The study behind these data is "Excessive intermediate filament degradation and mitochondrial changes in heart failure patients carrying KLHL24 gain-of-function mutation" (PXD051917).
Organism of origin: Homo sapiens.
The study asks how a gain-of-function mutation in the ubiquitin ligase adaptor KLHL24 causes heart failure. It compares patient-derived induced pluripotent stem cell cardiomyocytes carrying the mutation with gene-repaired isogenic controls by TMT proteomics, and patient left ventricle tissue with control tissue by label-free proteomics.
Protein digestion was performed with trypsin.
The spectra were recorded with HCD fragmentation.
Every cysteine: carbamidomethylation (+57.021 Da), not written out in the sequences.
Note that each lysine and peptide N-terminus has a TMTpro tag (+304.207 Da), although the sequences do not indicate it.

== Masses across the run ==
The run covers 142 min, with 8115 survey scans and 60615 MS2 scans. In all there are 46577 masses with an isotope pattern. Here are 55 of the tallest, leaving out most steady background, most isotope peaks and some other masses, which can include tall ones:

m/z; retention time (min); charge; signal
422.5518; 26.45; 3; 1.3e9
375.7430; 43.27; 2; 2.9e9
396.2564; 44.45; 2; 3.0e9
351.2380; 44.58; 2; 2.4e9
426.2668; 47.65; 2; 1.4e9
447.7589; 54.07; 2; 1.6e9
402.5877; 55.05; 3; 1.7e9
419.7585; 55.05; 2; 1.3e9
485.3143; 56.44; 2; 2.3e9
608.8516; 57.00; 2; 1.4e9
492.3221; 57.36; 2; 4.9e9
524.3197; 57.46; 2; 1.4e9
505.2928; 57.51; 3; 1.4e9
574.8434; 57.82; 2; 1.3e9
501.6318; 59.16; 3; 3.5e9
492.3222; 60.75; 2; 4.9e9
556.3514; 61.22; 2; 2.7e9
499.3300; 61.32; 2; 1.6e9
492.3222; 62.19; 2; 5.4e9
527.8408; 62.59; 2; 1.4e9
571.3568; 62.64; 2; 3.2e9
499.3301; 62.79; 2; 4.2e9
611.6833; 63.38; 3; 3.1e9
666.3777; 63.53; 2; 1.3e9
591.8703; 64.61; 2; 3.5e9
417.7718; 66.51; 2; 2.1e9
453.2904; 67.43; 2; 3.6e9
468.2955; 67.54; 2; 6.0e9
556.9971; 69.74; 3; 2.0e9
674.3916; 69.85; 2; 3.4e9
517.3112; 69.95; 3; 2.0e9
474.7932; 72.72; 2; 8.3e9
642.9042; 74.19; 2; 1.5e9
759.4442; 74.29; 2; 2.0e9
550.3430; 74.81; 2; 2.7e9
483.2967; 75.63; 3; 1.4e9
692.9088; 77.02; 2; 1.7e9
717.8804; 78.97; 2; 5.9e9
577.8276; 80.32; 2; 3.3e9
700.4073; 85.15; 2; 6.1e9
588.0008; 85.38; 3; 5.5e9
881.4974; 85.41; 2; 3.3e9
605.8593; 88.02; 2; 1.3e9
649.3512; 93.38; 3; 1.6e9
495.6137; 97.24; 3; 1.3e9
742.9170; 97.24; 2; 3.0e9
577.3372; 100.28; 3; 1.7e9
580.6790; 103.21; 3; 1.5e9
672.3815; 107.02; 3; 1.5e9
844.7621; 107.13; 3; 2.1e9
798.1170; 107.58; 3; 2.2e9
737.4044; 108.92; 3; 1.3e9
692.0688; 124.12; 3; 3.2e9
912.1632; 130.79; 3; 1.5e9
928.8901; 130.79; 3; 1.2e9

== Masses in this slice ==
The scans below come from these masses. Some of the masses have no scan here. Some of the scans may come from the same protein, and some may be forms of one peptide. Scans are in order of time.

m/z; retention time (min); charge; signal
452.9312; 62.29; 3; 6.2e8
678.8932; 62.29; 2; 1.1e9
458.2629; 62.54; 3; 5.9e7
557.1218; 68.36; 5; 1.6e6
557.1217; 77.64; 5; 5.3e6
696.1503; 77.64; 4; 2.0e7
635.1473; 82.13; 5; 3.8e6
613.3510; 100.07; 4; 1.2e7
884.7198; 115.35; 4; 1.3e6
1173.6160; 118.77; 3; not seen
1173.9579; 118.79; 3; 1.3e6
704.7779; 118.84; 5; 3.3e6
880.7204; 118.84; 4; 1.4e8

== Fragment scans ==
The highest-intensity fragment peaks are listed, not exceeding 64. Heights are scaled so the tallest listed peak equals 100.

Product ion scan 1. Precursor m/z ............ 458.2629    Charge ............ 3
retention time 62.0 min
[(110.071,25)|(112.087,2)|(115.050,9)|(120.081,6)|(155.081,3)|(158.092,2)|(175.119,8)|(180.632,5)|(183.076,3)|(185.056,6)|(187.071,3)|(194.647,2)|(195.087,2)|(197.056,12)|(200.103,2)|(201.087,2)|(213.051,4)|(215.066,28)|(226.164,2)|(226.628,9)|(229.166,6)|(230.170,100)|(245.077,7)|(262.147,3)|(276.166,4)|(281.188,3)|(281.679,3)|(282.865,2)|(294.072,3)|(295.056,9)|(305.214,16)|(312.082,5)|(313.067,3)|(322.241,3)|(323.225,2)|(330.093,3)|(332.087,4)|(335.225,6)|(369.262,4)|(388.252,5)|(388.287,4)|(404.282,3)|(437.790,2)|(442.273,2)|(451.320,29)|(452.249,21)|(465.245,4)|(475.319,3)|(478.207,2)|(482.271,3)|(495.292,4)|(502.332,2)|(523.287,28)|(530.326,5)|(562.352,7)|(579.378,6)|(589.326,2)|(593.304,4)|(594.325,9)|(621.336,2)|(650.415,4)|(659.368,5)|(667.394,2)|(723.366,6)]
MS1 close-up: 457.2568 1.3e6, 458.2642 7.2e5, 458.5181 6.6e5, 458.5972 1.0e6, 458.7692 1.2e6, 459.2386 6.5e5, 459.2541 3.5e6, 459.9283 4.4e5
Interpretation: M[+15.9949]AAEAQK
Estimated probability: 99%
Annotation:
[(110.071,25) "unassigned"|(112.087,2) "unassigned"|(115.050,9) "unassigned"|(120.081,6) "unassigned"|(155.081,3) "unassigned"|(158.092,2) "unassigned"|(175.119,8) "unassigned"|(180.632,5) "unassigned"|(183.076,3) "unassigned"|(185.056,6) "unassigned"|(187.071,3) "unassigned"|(194.647,2) "unassigned"|(195.087,2) "unassigned"|(197.056,12) "unassigned"|(200.103,2) "unassigned"|(201.087,2) "unassigned"|(213.051,4) "unassigned"|(215.066,28) "unassigned"|(226.164,2) "y1++"|(226.628,9) "unassigned"|(229.166,6) "unassigned"|(230.170,100) "unassigned"|(245.077,7) "unassigned"|(262.147,3) "unassigned"|(276.166,4) "unassigned"|(281.188,3) "unassigned"|(281.679,3) "y2-NH3++"|(282.865,2) "unassigned"|(294.072,3) "unassigned"|(295.056,9) "unassigned"|(305.214,16) "tag ion"|(312.082,5) "unassigned"|(313.067,3) "unassigned"|(322.241,3) "unassigned"|(323.225,2) "unassigned"|(330.093,3) "unassigned"|(332.087,4) "unassigned"|(335.225,6) "unassigned"|(369.262,4) "unassigned"|(388.252,5) "unassigned"|(388.287,4) "unassigned"|(404.282,3) "unassigned"|(437.790,2) "unassigned"|(442.273,2) "unassigned"|(451.320,29) "y1"|(452.249,21) "b1"|(465.245,4) "unassigned"|(475.319,3) "unassigned"|(478.207,2) "unassigned"|(482.271,3) "unassigned"|(495.292,4) "a2"|(502.332,2) "unassigned"|(523.287,28) "b2"|(530.326,5) "b3-CH4SO"|(562.352,7) "y2-NH3"|(579.378,6) "y2"|(589.326,2) "unassigned"|(593.304,4) "unassigned"|(594.325,9) "b3"|(621.336,2) "unassigned"|(650.415,4) "y3"|(659.368,5) "b4-CH4SO"|(667.394,2) "unassigned"|(723.366,6) "b4"]

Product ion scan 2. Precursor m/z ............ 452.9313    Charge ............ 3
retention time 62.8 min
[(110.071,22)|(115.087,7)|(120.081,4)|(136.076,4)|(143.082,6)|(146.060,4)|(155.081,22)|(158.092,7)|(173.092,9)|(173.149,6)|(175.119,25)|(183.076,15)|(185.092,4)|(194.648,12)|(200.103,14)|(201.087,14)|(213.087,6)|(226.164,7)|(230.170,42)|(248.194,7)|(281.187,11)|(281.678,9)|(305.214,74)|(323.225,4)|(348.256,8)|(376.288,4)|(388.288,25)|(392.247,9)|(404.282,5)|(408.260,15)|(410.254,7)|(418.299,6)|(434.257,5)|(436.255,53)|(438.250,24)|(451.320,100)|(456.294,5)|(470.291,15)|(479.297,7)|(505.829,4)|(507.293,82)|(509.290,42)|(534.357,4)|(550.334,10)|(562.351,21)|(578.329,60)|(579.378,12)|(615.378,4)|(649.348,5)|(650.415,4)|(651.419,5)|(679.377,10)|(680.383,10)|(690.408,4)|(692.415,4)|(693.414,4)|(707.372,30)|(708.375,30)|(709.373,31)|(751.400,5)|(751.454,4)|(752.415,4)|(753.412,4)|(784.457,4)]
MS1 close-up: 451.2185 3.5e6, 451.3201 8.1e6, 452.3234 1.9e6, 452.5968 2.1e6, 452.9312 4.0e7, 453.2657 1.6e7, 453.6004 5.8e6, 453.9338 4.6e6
Relative to scan 1, this peptide measures about 15.99 Da lighter. Recurring here: that scan's y1, y1++, y2 and y3. Moved by the same mass: scan 1's b1 to 436.255, b2 to 507.293, b3 to 578.329, b4 to 707.372.
Interpretation: MAAEAQK
Estimated probability: 99%
Annotation:
[(110.071,22) "unassigned"|(115.087,7) "int(AA-CO)"|(120.081,4) "unassigned"|(136.076,4) "unassigned"|(143.082,6) "int(AA)"|(146.060,4) "unassigned"|(155.081,22) "unassigned"|(158.092,7) "unassigned"|(173.092,9) "int(AE-CO)"|(173.149,6) "unassigned"|(175.119,25) "unassigned"|(183.076,15) "int(AE-H2O)"|(185.092,4) "unassigned"|(194.648,12) "unassigned"|(200.103,14) "int(AQ)"|(201.087,14) "int(AE)"|(213.087,6) "unassigned"|(226.164,7) "y1++"|(230.170,42) "unassigned"|(248.194,7) "unassigned"|(281.187,11) "unassigned"|(281.678,9) "y2-NH3++"|(305.214,74) "tag ion"|(323.225,4) "unassigned"|(348.256,8) "unassigned"|(376.288,4) "unassigned"|(388.288,25) "unassigned"|(392.247,9) "unassigned"|(404.282,5) "unassigned"|(408.260,15) "a1"|(410.254,7) "unassigned"|(418.299,6) "unassigned"|(434.257,5) "unassigned"|(436.255,53) "b1"|(438.250,24) "unassigned"|(451.320,100) "y1"|(456.294,5) "unassigned"|(470.291,15) "unassigned"|(479.297,7) "a2"|(505.829,4) "unassigned"|(507.293,82) "b2"|(509.290,42) "unassigned"|(534.357,4) "unassigned"|(550.334,10) "a3"|(562.351,21) "y2-NH3"|(578.329,60) "b3"|(579.378,12) "y2"|(615.378,4) "unassigned"|(649.348,5) "unassigned"|(650.415,4) "y3"|(651.419,5) "unassigned"|(679.377,10) "a4"|(680.383,10) "unassigned"|(690.408,4) "unassigned"|(692.415,4) "unassigned"|(693.414,4) "unassigned"|(707.372,30) "b4"|(708.375,30) "unassigned"|(709.373,31) "unassigned"|(751.400,5) "unassigned"|(751.454,4) "unassigned"|(752.415,4) "unassigned"|(753.412,4) "unassigned"|(784.457,4) "unassigned"]

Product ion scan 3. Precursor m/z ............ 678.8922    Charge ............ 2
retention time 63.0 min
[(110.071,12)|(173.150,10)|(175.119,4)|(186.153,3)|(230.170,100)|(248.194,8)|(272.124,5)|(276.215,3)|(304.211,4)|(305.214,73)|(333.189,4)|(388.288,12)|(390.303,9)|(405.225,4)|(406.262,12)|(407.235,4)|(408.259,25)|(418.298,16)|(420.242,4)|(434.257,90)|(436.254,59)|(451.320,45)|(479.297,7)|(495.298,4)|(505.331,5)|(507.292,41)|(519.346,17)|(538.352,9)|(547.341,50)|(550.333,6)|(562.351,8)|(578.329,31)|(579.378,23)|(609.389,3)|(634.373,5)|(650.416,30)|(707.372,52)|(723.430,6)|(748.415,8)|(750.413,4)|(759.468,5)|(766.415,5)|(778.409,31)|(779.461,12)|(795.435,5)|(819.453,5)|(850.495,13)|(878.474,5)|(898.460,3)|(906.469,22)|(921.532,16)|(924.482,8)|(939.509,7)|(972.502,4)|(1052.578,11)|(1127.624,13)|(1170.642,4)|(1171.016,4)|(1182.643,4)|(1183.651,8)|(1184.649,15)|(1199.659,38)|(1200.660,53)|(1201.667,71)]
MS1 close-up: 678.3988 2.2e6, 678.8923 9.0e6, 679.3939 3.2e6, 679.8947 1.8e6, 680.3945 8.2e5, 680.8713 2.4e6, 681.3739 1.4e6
Same neutral mass as scan 2, in a different charge state and at about the same time. The peaks in common include scan 2's b1, b2, b3, b4, y1, y2 and y3.
Interpretation: MAAEAQK
Estimated probability: 99%
Annotation:
[(110.071,12) "unassigned"|(173.150,10) "unassigned"|(175.119,4) "unassigned"|(186.153,3) "unassigned"|(230.170,100) "unassigned"|(248.194,8) "unassigned"|(272.124,5) "int(AAE)"|(276.215,3) "unassigned"|(304.211,4) "unassigned"|(305.214,73) "tag ion"|(333.189,4) "unassigned"|(388.288,12) "unassigned"|(390.303,9) "unassigned"|(405.225,4) "unassigned"|(406.262,12) "unassigned"|(407.235,4) "unassigned"|(408.259,25) "a1"|(418.298,16) "unassigned"|(420.242,4) "unassigned"|(434.257,90) "unassigned"|(436.254,59) "b1"|(451.320,45) "y1"|(479.297,7) "a2"|(495.298,4) "unassigned"|(505.331,5) "unassigned"|(507.292,41) "b2"|(519.346,17) "unassigned"|(538.352,9) "unassigned"|(547.341,50) "unassigned"|(550.333,6) "a3"|(562.351,8) "y2-NH3"|(578.329,31) "b3"|(579.378,23) "y2"|(609.389,3) "unassigned"|(634.373,5) "unassigned"|(650.416,30) "y3"|(707.372,52) "b4"|(723.430,6) "unassigned"|(748.415,8) "unassigned"|(750.413,4) "a5"|(759.468,5) "unassigned"|(766.415,5) "unassigned"|(778.409,31) "b5"|(779.461,12) "y4"|(795.435,5) "unassigned"|(819.453,5) "unassigned"|(850.495,13) "y5"|(878.474,5) "a6"|(898.460,3) "unassigned"|(906.469,22) "b6"|(921.532,16) "y6"|(924.482,8) "unassigned"|(939.509,7) "unassigned"|(972.502,4) "unassigned"|(1052.578,11) "unassigned"|(1127.624,13) "unassigned"|(1170.642,4) "unassigned"|(1171.016,4) "unassigned"|(1182.643,4) "unassigned"|(1183.651,8) "unassigned"|(1184.649,15) "unassigned"|(1199.659,38) "unassigned"|(1200.660,53) "unassigned"|(1201.667,71) "unassigned"]

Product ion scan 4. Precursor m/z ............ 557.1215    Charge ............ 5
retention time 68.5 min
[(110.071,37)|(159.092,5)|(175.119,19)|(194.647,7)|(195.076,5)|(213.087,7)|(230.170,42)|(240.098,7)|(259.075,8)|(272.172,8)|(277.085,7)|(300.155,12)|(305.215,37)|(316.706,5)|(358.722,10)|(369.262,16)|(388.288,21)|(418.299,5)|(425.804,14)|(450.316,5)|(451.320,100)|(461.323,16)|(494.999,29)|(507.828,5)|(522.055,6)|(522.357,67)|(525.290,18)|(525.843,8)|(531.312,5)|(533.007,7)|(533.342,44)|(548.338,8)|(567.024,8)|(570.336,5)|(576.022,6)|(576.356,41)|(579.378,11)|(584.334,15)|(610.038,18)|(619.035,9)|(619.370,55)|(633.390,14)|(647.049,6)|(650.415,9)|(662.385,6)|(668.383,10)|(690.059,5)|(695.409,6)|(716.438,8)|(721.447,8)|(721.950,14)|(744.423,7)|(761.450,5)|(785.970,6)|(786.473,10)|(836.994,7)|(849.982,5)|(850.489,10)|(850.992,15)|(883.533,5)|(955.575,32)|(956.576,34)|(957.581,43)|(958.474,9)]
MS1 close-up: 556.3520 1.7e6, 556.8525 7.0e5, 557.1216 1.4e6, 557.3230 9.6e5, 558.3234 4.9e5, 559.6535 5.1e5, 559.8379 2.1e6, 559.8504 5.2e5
Interpretation: KLAEKDEEM[+15.9949]EQAK
Estimated probability: 99%
Annotation:
[(110.071,37) "unassigned"|(159.092,5) "unassigned"|(175.119,19) "unassigned"|(194.647,7) "unassigned"|(195.076,5) "unassigned"|(213.087,7) "unassigned"|(230.170,42) "unassigned"|(240.098,7) "unassigned"|(259.075,8) "int(EM[+15.9949]-H2O)"|(272.172,8) "unassigned"|(277.085,7) "int(EM[+15.9949])"|(300.155,12) "unassigned"|(305.215,37) "tag ion"|(316.706,5) "unassigned"|(358.722,10) "unassigned"|(369.262,16) "b1++"|(388.288,21) "unassigned"|(418.299,5) "unassigned"|(425.804,14) "b2++"|(450.316,5) "unassigned"|(451.320,100) "y1"|(461.323,16) "b3++"|(494.999,29) "b5+++"|(507.828,5) "unassigned"|(522.055,6) "unassigned"|(522.357,67) "y2"|(525.290,18) "unassigned"|(525.843,8) "b4++"|(531.312,5) "unassigned"|(533.007,7) "unassigned"|(533.342,44) "b6+++"|(548.338,8) "int(KD)"|(567.024,8) "unassigned"|(570.336,5) "unassigned"|(576.022,6) "unassigned"|(576.356,41) "b7+++"|(579.378,11) "unassigned"|(584.334,15) "unassigned"|(610.038,18) "unassigned"|(619.035,9) "unassigned"|(619.370,55) "b8+++"|(633.390,14) "y3-NH3"|(647.049,6) "unassigned"|(650.415,9) "y3"|(662.385,6) "unassigned"|(668.383,10) "b9+++"|(690.059,5) "unassigned"|(695.409,6) "unassigned"|(716.438,8) "unassigned"|(721.447,8) "unassigned"|(721.950,14) "unassigned"|(744.423,7) "unassigned"|(761.450,5) "y4-H2O"|(785.970,6) "unassigned"|(786.473,10) "unassigned"|(836.994,7) "unassigned"|(849.982,5) "unassigned"|(850.489,10) "unassigned"|(850.992,15) "unassigned"|(883.533,5) "unassigned"|(955.575,32) "unassigned"|(956.576,34) "unassigned"|(957.581,43) "unassigned"|(958.474,9) "unassigned"]

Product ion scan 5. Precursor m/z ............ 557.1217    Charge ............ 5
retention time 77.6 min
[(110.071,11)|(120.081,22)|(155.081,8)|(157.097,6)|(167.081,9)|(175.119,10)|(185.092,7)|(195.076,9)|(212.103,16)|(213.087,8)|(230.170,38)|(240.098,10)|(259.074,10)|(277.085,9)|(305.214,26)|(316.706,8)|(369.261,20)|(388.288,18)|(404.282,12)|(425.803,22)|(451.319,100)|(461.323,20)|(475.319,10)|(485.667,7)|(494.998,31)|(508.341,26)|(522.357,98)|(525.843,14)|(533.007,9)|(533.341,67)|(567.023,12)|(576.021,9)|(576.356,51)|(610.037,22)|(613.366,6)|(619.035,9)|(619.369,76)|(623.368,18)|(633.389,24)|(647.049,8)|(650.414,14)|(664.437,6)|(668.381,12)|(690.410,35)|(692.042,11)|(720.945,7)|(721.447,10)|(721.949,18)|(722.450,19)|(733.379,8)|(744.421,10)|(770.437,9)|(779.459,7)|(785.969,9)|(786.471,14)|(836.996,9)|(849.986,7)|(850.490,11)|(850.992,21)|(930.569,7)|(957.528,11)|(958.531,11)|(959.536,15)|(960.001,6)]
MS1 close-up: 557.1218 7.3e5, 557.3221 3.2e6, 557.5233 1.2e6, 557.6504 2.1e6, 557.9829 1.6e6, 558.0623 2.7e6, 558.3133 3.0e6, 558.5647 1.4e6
Same precursor as scan 4, but 9 min later. Shared peaks include scan 4's b5+++, b6+++, b7+++, b8+++, b9+++, y1, y2 and y3.
Interpretation: KLAEKDEEM[+15.9949]EQAK
Estimated probability: 99%
Annotation:
[(110.071,11) "unassigned"|(120.081,22) "unassigned"|(155.081,8) "unassigned"|(157.097,6) "unassigned"|(167.081,9) "unassigned"|(175.119,10) "unassigned"|(185.092,7) "unassigned"|(195.076,9) "unassigned"|(212.103,16) "unassigned"|(213.087,8) "unassigned"|(230.170,38) "unassigned"|(240.098,10) "unassigned"|(259.074,10) "int(EM[+15.9949]-H2O)"|(277.085,9) "int(EM[+15.9949])"|(305.214,26) "tag ion"|(316.706,8) "unassigned"|(369.261,20) "b1++"|(388.288,18) "unassigned"|(404.282,12) "unassigned"|(425.803,22) "b2++"|(451.319,100) "y1"|(461.323,20) "b3++"|(475.319,10) "unassigned"|(485.667,7) "unassigned"|(494.998,31) "b5+++"|(508.341,26) "unassigned"|(522.357,98) "y2"|(525.843,14) "b4++"|(533.007,9) "unassigned"|(533.341,67) "b6+++"|(567.023,12) "unassigned"|(576.021,9) "unassigned"|(576.356,51) "b7+++"|(610.037,22) "unassigned"|(613.366,6) "unassigned"|(619.035,9) "unassigned"|(619.369,76) "b8+++"|(623.368,18) "unassigned"|(633.389,24) "y3-NH3"|(647.049,8) "unassigned"|(650.414,14) "y3"|(664.437,6) "unassigned"|(668.381,12) "b9+++"|(690.410,35) "unassigned"|(692.042,11) "unassigned"|(720.945,7) "unassigned"|(721.447,10) "unassigned"|(721.949,18) "unassigned"|(722.450,19) "unassigned"|(733.379,8) "unassigned"|(744.421,10) "unassigned"|(770.437,9) "unassigned"|(779.459,7) "y4"|(785.969,9) "unassigned"|(786.471,14) "unassigned"|(836.996,9) "unassigned"|(849.986,7) "unassigned"|(850.490,11) "unassigned"|(850.992,21) "unassigned"|(930.569,7) "unassigned"|(957.528,11) "unassigned"|(958.531,11) "unassigned"|(959.536,15) "unassigned"|(960.001,6) "unassigned"]

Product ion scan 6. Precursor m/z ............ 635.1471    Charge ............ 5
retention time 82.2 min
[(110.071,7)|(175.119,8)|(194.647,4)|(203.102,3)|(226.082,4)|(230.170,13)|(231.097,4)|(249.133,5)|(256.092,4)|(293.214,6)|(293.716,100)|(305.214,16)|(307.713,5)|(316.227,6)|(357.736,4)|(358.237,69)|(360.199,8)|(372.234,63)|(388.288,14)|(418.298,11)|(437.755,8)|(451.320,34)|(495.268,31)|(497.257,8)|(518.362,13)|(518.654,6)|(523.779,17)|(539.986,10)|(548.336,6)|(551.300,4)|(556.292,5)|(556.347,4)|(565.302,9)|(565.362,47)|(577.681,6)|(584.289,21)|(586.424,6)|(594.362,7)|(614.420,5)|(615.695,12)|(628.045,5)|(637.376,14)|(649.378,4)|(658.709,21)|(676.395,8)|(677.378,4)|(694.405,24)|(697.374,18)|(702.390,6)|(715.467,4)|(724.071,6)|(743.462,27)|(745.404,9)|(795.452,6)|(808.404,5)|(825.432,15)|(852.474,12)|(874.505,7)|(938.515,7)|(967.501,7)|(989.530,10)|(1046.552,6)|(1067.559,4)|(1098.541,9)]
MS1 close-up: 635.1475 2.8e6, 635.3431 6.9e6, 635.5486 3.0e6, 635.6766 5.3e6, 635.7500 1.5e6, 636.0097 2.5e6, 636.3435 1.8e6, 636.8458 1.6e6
Interpretation: KKMEGDLNEM[+15.9949]EIQLSHANR
Estimated probability: 75%
Lower-ranked matches: KKM[+15.9949]EGDLNEMEIQLSHANR (confidence 15%)
Annotation for the leading candidate:
[(110.071,7) "imm(H)"|(175.119,8) "y1"|(194.647,4) "unassigned"|(203.102,3) "unassigned"|(226.082,4) "unassigned"|(230.170,13) "unassigned"|(231.097,4) "unassigned"|(249.133,5) "y4++"|(256.092,4) "unassigned"|(293.214,6) "unassigned"|(293.716,100) "unassigned"|(305.214,16) "tag ion"|(307.713,5) "unassigned"|(316.227,6) "unassigned"|(357.736,4) "unassigned"|(358.237,69) "unassigned"|(360.199,8) "y3"|(372.234,63) "unassigned"|(388.288,14) "unassigned"|(418.298,11) "unassigned"|(437.755,8) "unassigned"|(451.320,34) "unassigned"|(495.268,31) "unassigned"|(497.257,8) "y4"|(518.362,13) "unassigned"|(518.654,6) "unassigned"|(523.779,17) "unassigned"|(539.986,10) "unassigned"|(548.336,6) "unassigned"|(551.300,4) "unassigned"|(556.292,5) "unassigned"|(556.347,4) "unassigned"|(565.302,9) "unassigned"|(565.362,47) "unassigned"|(577.681,6) "unassigned"|(584.289,21) "y5"|(586.424,6) "unassigned"|(594.362,7) "unassigned"|(614.420,5) "unassigned"|(615.695,12) "unassigned"|(628.045,5) "unassigned"|(637.376,14) "unassigned"|(649.378,4) "unassigned"|(658.709,21) "unassigned"|(676.395,8) "unassigned"|(677.378,4) "unassigned"|(694.405,24) "unassigned"|(697.374,18) "y6"|(702.390,6) "b10+++"|(715.467,4) "unassigned"|(724.071,6) "unassigned"|(743.462,27) "unassigned"|(745.404,9) "b11+++"|(795.452,6) "unassigned"|(808.404,5) "y7-NH3"|(825.432,15) "y7"|(852.474,12) "unassigned"|(874.505,7) "unassigned"|(938.515,7) "y8"|(967.501,7) "unassigned"|(989.530,10) "unassigned"|(1046.552,6) "unassigned"|(1067.559,4) "y9"|(1098.541,9) "unassigned"]

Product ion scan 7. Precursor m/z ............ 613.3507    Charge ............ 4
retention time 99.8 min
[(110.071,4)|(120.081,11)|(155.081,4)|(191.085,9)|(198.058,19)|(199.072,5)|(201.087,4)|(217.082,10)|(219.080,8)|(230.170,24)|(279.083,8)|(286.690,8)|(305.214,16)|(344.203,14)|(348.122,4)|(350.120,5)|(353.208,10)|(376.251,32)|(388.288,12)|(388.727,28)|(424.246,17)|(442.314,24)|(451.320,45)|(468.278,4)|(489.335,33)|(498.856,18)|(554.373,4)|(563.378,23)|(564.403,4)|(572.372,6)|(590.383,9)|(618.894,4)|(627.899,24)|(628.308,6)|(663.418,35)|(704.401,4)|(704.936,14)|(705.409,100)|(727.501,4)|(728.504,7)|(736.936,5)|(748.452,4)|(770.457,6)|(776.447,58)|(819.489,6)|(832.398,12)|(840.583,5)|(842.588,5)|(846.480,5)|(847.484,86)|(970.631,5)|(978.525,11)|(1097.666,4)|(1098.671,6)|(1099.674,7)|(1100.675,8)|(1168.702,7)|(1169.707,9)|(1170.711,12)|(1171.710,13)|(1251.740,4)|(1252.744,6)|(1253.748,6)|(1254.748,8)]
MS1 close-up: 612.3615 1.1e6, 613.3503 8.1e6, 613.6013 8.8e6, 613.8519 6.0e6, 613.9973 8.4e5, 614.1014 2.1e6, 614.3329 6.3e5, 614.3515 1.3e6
Interpretation: AITDAAMM[+15.9949]AEELKK
Estimated probability: 99%
Annotation:
[(110.071,4) "unassigned"|(120.081,11) "unassigned"|(155.081,4) "unassigned"|(191.085,9) "int(M[+15.9949]A-CO)"|(198.058,19) "unassigned"|(199.072,5) "int(TD-H2O)"|(201.087,4) "int(AE)"|(217.082,10) "int(TD)"|(219.080,8) "int(M[+15.9949]A)"|(230.170,24) "unassigned"|(279.083,8) "int(MM[+15.9949])"|(286.690,8) "unassigned"|(305.214,16) "tag ion"|(344.203,14) "unassigned"|(348.122,4) "int(M[+15.9949]AE)"|(350.120,5) "int(AMM[+15.9949])"|(353.208,10) "unassigned"|(376.251,32) "b1"|(388.288,12) "unassigned"|(388.727,28) "unassigned"|(424.246,17) "unassigned"|(442.314,24) "y2++"|(451.320,45) "y1"|(468.278,4) "unassigned"|(489.335,33) "b2"|(498.856,18) "y3++"|(554.373,4) "y4-H2O++"|(563.378,23) "y4++"|(564.403,4) "unassigned"|(572.372,6) "b3-H2O"|(590.383,9) "b3"|(618.894,4) "y5-H2O++"|(627.899,24) "y5++"|(628.308,6) "unassigned"|(663.418,35) "y6++"|(704.401,4) "unassigned"|(704.936,14) "y7-CH4SO++"|(705.409,100) "b4"|(727.501,4) "unassigned"|(728.504,7) "unassigned"|(736.936,5) "y7++"|(748.452,4) "a5"|(770.457,6) "unassigned"|(776.447,58) "b5"|(819.489,6) "a6"|(832.398,12) "unassigned"|(840.583,5) "unassigned"|(842.588,5) "unassigned"|(846.480,5) "unassigned"|(847.484,86) "b6"|(970.631,5) "unassigned"|(978.525,11) "b7"|(1097.666,4) "unassigned"|(1098.671,6) "unassigned"|(1099.674,7) "unassigned"|(1100.675,8) "unassigned"|(1168.702,7) "unassigned"|(1169.707,9) "unassigned"|(1170.711,12) "unassigned"|(1171.710,13) "unassigned"|(1251.740,4) "unassigned"|(1252.744,6) "unassigned"|(1253.748,6) "unassigned"|(1254.748,8) "unassigned"]

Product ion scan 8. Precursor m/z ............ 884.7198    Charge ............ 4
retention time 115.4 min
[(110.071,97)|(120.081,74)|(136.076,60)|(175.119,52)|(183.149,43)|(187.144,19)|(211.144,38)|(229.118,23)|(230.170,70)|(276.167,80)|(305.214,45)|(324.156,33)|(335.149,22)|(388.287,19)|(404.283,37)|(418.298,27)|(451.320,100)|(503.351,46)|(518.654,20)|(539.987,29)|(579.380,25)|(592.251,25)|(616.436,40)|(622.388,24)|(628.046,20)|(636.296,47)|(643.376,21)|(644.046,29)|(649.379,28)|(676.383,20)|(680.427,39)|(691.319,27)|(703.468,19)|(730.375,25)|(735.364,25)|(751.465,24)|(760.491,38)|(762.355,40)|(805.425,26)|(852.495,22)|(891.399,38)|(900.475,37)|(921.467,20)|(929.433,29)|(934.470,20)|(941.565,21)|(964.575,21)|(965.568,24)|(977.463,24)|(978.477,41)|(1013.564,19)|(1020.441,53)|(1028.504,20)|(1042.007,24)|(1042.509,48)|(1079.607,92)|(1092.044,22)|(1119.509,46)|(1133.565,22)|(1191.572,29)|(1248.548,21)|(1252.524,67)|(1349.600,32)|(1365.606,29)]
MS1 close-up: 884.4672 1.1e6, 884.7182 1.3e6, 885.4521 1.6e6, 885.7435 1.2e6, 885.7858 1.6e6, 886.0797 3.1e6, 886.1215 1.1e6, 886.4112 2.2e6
Interpretation: KKM[+15.9949]DADLSQLQTEVEEAVQECR
Estimated probability: 99%
Annotation:
[(110.071,97) "unassigned"|(120.081,74) "unassigned"|(136.076,60) "unassigned"|(175.119,52) "y1"|(183.149,43) "unassigned"|(187.144,19) "unassigned"|(211.144,38) "unassigned"|(229.118,23) "unassigned"|(230.170,70) "unassigned"|(276.167,80) "unassigned"|(305.214,45) "tag ion"|(324.156,33) "unassigned"|(335.149,22) "y2"|(388.287,19) "unassigned"|(404.283,37) "unassigned"|(418.298,27) "unassigned"|(451.320,100) "unassigned"|(503.351,46) "unassigned"|(518.654,20) "unassigned"|(539.987,29) "b6+++"|(579.380,25) "unassigned"|(592.251,25) "y4"|(616.436,40) "unassigned"|(622.388,24) "unassigned"|(628.046,20) "unassigned"|(636.296,47) "unassigned"|(643.376,21) "unassigned"|(644.046,29) "unassigned"|(649.379,28) "b9+++"|(676.383,20) "unassigned"|(680.427,39) "unassigned"|(691.319,27) "y5"|(703.468,19) "unassigned"|(730.375,25) "unassigned"|(735.364,25) "unassigned"|(751.465,24) "unassigned"|(760.491,38) "unassigned"|(762.355,40) "y6"|(805.425,26) "unassigned"|(852.495,22) "unassigned"|(891.399,38) "y7"|(900.475,37) "unassigned"|(921.467,20) "unassigned"|(929.433,29) "unassigned"|(934.470,20) "unassigned"|(941.565,21) "unassigned"|(964.575,21) "unassigned"|(965.568,24) "unassigned"|(977.463,24) "unassigned"|(978.477,41) "unassigned"|(1013.564,19) "unassigned"|(1020.441,53) "y8"|(1028.504,20) "unassigned"|(1042.007,24) "unassigned"|(1042.509,48) "unassigned"|(1079.607,92) "unassigned"|(1092.044,22) "unassigned"|(1119.509,46) "y9"|(1133.565,22) "unassigned"|(1191.572,29) "unassigned"|(1248.548,21) "y10"|(1252.524,67) "unassigned"|(1349.600,32) "y11"|(1365.606,29) "unassigned"]
Probable second peptide in the scan: VVISGFGDPLICDNQVSTGDTR [z=3] - 276.167 y2 | 503.351 b2 | 616.436 b3 | 636.296 y6 | 703.468 b4 | 735.364 y7 | 760.491 b5 | 964.575 b7 | 977.463 y9 | 1079.607 b8 | 1252.524 y11 | 1365.606 y12

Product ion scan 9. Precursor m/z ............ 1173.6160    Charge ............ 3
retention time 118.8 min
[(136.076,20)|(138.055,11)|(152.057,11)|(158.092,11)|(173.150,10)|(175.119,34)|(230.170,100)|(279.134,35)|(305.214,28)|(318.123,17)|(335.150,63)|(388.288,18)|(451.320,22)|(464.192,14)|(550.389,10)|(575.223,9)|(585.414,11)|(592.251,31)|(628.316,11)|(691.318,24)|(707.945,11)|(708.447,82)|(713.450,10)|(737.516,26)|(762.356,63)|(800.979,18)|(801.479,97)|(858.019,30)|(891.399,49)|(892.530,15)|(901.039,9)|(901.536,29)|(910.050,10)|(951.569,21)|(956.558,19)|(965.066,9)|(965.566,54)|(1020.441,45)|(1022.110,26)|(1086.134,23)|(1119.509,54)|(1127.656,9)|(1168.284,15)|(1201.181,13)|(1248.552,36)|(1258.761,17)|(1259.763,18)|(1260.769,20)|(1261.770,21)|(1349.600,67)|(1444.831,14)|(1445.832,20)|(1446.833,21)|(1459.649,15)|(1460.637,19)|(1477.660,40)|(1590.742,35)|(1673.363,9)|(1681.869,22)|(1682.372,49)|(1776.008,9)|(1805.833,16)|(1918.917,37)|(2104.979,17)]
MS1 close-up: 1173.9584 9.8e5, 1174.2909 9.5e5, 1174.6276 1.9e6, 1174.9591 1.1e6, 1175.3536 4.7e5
Interpretation: no reliable match

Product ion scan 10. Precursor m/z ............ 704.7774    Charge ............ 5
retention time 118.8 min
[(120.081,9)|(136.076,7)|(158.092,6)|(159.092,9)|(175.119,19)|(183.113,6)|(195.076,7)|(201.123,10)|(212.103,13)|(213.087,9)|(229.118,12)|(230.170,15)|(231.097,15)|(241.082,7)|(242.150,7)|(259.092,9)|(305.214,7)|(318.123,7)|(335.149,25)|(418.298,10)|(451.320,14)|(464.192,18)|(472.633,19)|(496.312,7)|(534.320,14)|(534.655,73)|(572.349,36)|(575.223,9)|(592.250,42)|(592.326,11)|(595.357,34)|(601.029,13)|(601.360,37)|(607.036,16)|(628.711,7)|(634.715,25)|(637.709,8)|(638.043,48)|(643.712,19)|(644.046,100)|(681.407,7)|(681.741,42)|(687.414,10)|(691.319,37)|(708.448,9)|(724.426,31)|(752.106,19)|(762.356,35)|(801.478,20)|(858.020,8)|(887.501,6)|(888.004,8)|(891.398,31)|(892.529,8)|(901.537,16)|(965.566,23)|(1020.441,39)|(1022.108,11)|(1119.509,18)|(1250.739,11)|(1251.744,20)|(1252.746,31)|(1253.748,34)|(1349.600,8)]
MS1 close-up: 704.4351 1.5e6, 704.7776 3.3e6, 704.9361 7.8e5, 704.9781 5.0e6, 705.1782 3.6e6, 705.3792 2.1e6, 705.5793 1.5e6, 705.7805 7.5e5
Compared with scan 8, the neutral mass is about 16.00 Da lighter. The peaks in common include scan 8's y2, y4, y5, y6, y7, y8, y9 and y11. Shifted by that mass, divided by the ion's charge: scan 8's b6+++ to 534.655, b9+++ to 644.046.
Interpretation: KKMDADLSQLQTEVEEAVQECR
Estimated probability: 99%
Annotation:
[(120.081,9) "unassigned"|(136.076,7) "unassigned"|(158.092,6) "y1-NH3"|(159.092,9) "unassigned"|(175.119,19) "y1"|(183.113,6) "int(LS-H2O)"|(195.076,7) "unassigned"|(201.123,10) "int(LS)"|(212.103,13) "unassigned"|(213.087,9) "int(TE-H2O)"|(229.118,12) "int(DL)"|(230.170,15) "unassigned"|(231.097,15) "int(TE)"|(241.082,7) "int(EE-H2O)"|(242.150,7) "int(QL)"|(259.092,9) "int(EE)"|(305.214,7) "tag ion"|(318.123,7) "y2-NH3"|(335.149,25) "y2"|(418.298,10) "unassigned"|(451.320,14) "unassigned"|(464.192,18) "y3"|(472.633,19) "b4+++"|(496.312,7) "b5+++"|(534.320,14) "unassigned"|(534.655,73) "b6+++"|(572.349,36) "b7+++"|(575.223,9) "y4-NH3"|(592.250,42) "y4"|(592.326,11) "unassigned"|(595.357,34) "unassigned"|(601.029,13) "unassigned"|(601.360,37) "b8+++"|(607.036,16) "unassigned"|(628.711,7) "unassigned"|(634.715,25) "unassigned"|(637.709,8) "unassigned"|(638.043,48) "unassigned"|(643.712,19) "unassigned"|(644.046,100) "b9+++"|(681.407,7) "unassigned"|(681.741,42) "b10+++"|(687.414,10) "unassigned"|(691.319,37) "y5"|(708.448,9) "b4++"|(724.426,31) "b11+++"|(752.106,19) "unassigned"|(762.356,35) "y6"|(801.478,20) "b6++"|(858.020,8) "b7++"|(887.501,6) "unassigned"|(888.004,8) "unassigned"|(891.398,31) "y7"|(892.529,8) "b8-H2O++"|(901.537,16) "b8++"|(965.566,23) "b9++"|(1020.441,39) "y8"|(1022.108,11) "b10++"|(1119.509,18) "y9"|(1250.739,11) "unassigned"|(1251.744,20) "unassigned"|(1252.746,31) "unassigned"|(1253.748,34) "unassigned"|(1349.600,8) "y11"]

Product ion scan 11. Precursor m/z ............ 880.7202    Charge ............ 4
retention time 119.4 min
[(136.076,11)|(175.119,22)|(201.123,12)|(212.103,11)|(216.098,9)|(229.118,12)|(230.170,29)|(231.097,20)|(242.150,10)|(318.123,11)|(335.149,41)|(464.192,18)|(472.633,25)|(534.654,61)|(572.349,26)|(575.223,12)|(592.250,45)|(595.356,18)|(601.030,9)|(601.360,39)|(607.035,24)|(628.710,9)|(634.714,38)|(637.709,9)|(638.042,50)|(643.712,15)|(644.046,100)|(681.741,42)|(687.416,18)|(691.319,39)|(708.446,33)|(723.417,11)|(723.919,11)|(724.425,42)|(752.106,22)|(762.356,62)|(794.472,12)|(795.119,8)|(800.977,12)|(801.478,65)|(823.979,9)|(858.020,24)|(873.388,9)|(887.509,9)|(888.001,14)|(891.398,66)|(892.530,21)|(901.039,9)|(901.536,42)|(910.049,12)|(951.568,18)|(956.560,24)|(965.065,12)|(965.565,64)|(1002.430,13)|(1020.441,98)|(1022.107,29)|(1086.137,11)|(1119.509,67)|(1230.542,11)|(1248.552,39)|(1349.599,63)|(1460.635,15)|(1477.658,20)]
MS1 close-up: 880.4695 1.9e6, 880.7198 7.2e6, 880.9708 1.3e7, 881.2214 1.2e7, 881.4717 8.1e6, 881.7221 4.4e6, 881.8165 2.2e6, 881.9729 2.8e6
Same neutral mass as scan 10, in a different charge state. Shared peaks include scan 10's y3, y4, y5, y6, y7, y8, y9 and y11.
Interpretation: KKMDADLSQLQTEVEEAVQECR
Estimated probability: 99%
Annotation:
[(136.076,11) "unassigned"|(175.119,22) "y1"|(201.123,12) "int(LS)"|(212.103,11) "unassigned"|(216.098,9) "int(SQ)"|(229.118,12) "int(DL)"|(230.170,29) "unassigned"|(231.097,20) "int(TE)"|(242.150,10) "int(QL)"|(318.123,11) "y2-NH3"|(335.149,41) "y2"|(464.192,18) "y3"|(472.633,25) "b4+++"|(534.654,61) "b6+++"|(572.349,26) "b7+++"|(575.223,12) "y4-NH3"|(592.250,45) "y4"|(595.356,18) "unassigned"|(601.030,9) "unassigned"|(601.360,39) "b8+++"|(607.035,24) "unassigned"|(628.710,9) "unassigned"|(634.714,38) "unassigned"|(637.709,9) "unassigned"|(638.042,50) "unassigned"|(643.712,15) "unassigned"|(644.046,100) "b9+++"|(681.741,42) "b10+++"|(687.416,18) "unassigned"|(691.319,39) "y5"|(708.446,33) "b4++"|(723.417,11) "unassigned"|(723.919,11) "unassigned"|(724.425,42) "b11+++"|(752.106,22) "unassigned"|(762.356,62) "y6"|(794.472,12) "unassigned"|(795.119,8) "unassigned"|(800.977,12) "unassigned"|(801.478,65) "b6++"|(823.979,9) "unassigned"|(858.020,24) "b7++"|(873.388,9) "y7-H2O"|(887.509,9) "unassigned"|(888.001,14) "unassigned"|(891.398,66) "y7"|(892.530,21) "b8-H2O++"|(901.039,9) "unassigned"|(901.536,42) "b8++"|(910.049,12) "unassigned"|(951.568,18) "unassigned"|(956.560,24) "b9-H2O++"|(965.065,12) "unassigned"|(965.565,64) "b9++"|(1002.430,13) "y8-H2O"|(1020.441,98) "y8"|(1022.107,29) "b10++"|(1086.137,11) "b11++"|(1119.509,67) "y9"|(1230.542,11) "y10-H2O"|(1248.552,39) "y10"|(1349.599,63) "y11"|(1460.635,15) "y12-NH3"|(1477.658,20) "y12"]

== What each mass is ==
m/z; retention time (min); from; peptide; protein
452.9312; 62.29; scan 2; MAAEAQK; MYH7 (or a close relative)
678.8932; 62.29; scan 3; MAAEAQK; MYH7 (or a close relative)
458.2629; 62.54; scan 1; M[+15.9949]AAEAQK; MYH7 (or a close relative)
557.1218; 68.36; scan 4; KLAEKDEEM[+15.9949]EQAK; MYH7 (or a close relative)
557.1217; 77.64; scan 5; KLAEKDEEM[+15.9949]EQAK; MYH7 (or a close relative)
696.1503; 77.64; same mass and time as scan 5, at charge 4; KLAEKDEEM[+15.9949]EQAK; MYH7 (or a close relative)
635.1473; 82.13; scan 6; KKMEGDLNEM[+15.9949]EIQLSHANR (site uncertain); MYH7 (or a close relative)
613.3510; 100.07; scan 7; AITDAAMM[+15.9949]AEELKK; MYH7 (or a close relative)
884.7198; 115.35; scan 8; KKM[+15.9949]DADLSQLQTEVEEAVQECR; MYH7
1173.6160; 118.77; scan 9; unknown; -
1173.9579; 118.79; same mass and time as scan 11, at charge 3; KKMDADLSQLQTEVEEAVQECR; MYH7
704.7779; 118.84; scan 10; KKMDADLSQLQTEVEEAVQECR; MYH7
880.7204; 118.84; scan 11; KKMDADLSQLQTEVEEAVQECR; MYH7

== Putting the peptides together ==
- Scans 1, 2, 3, 4, 5, 6, 7, 8, 10 and 11: 5 peptides of Myosin-7 (MYH7, P12883). These scans cover residues 1575-1587, 1616-1641, 1728-1749 and 1758-1771 of its 1935 residues. 4 of the peptides could also come from a close relative.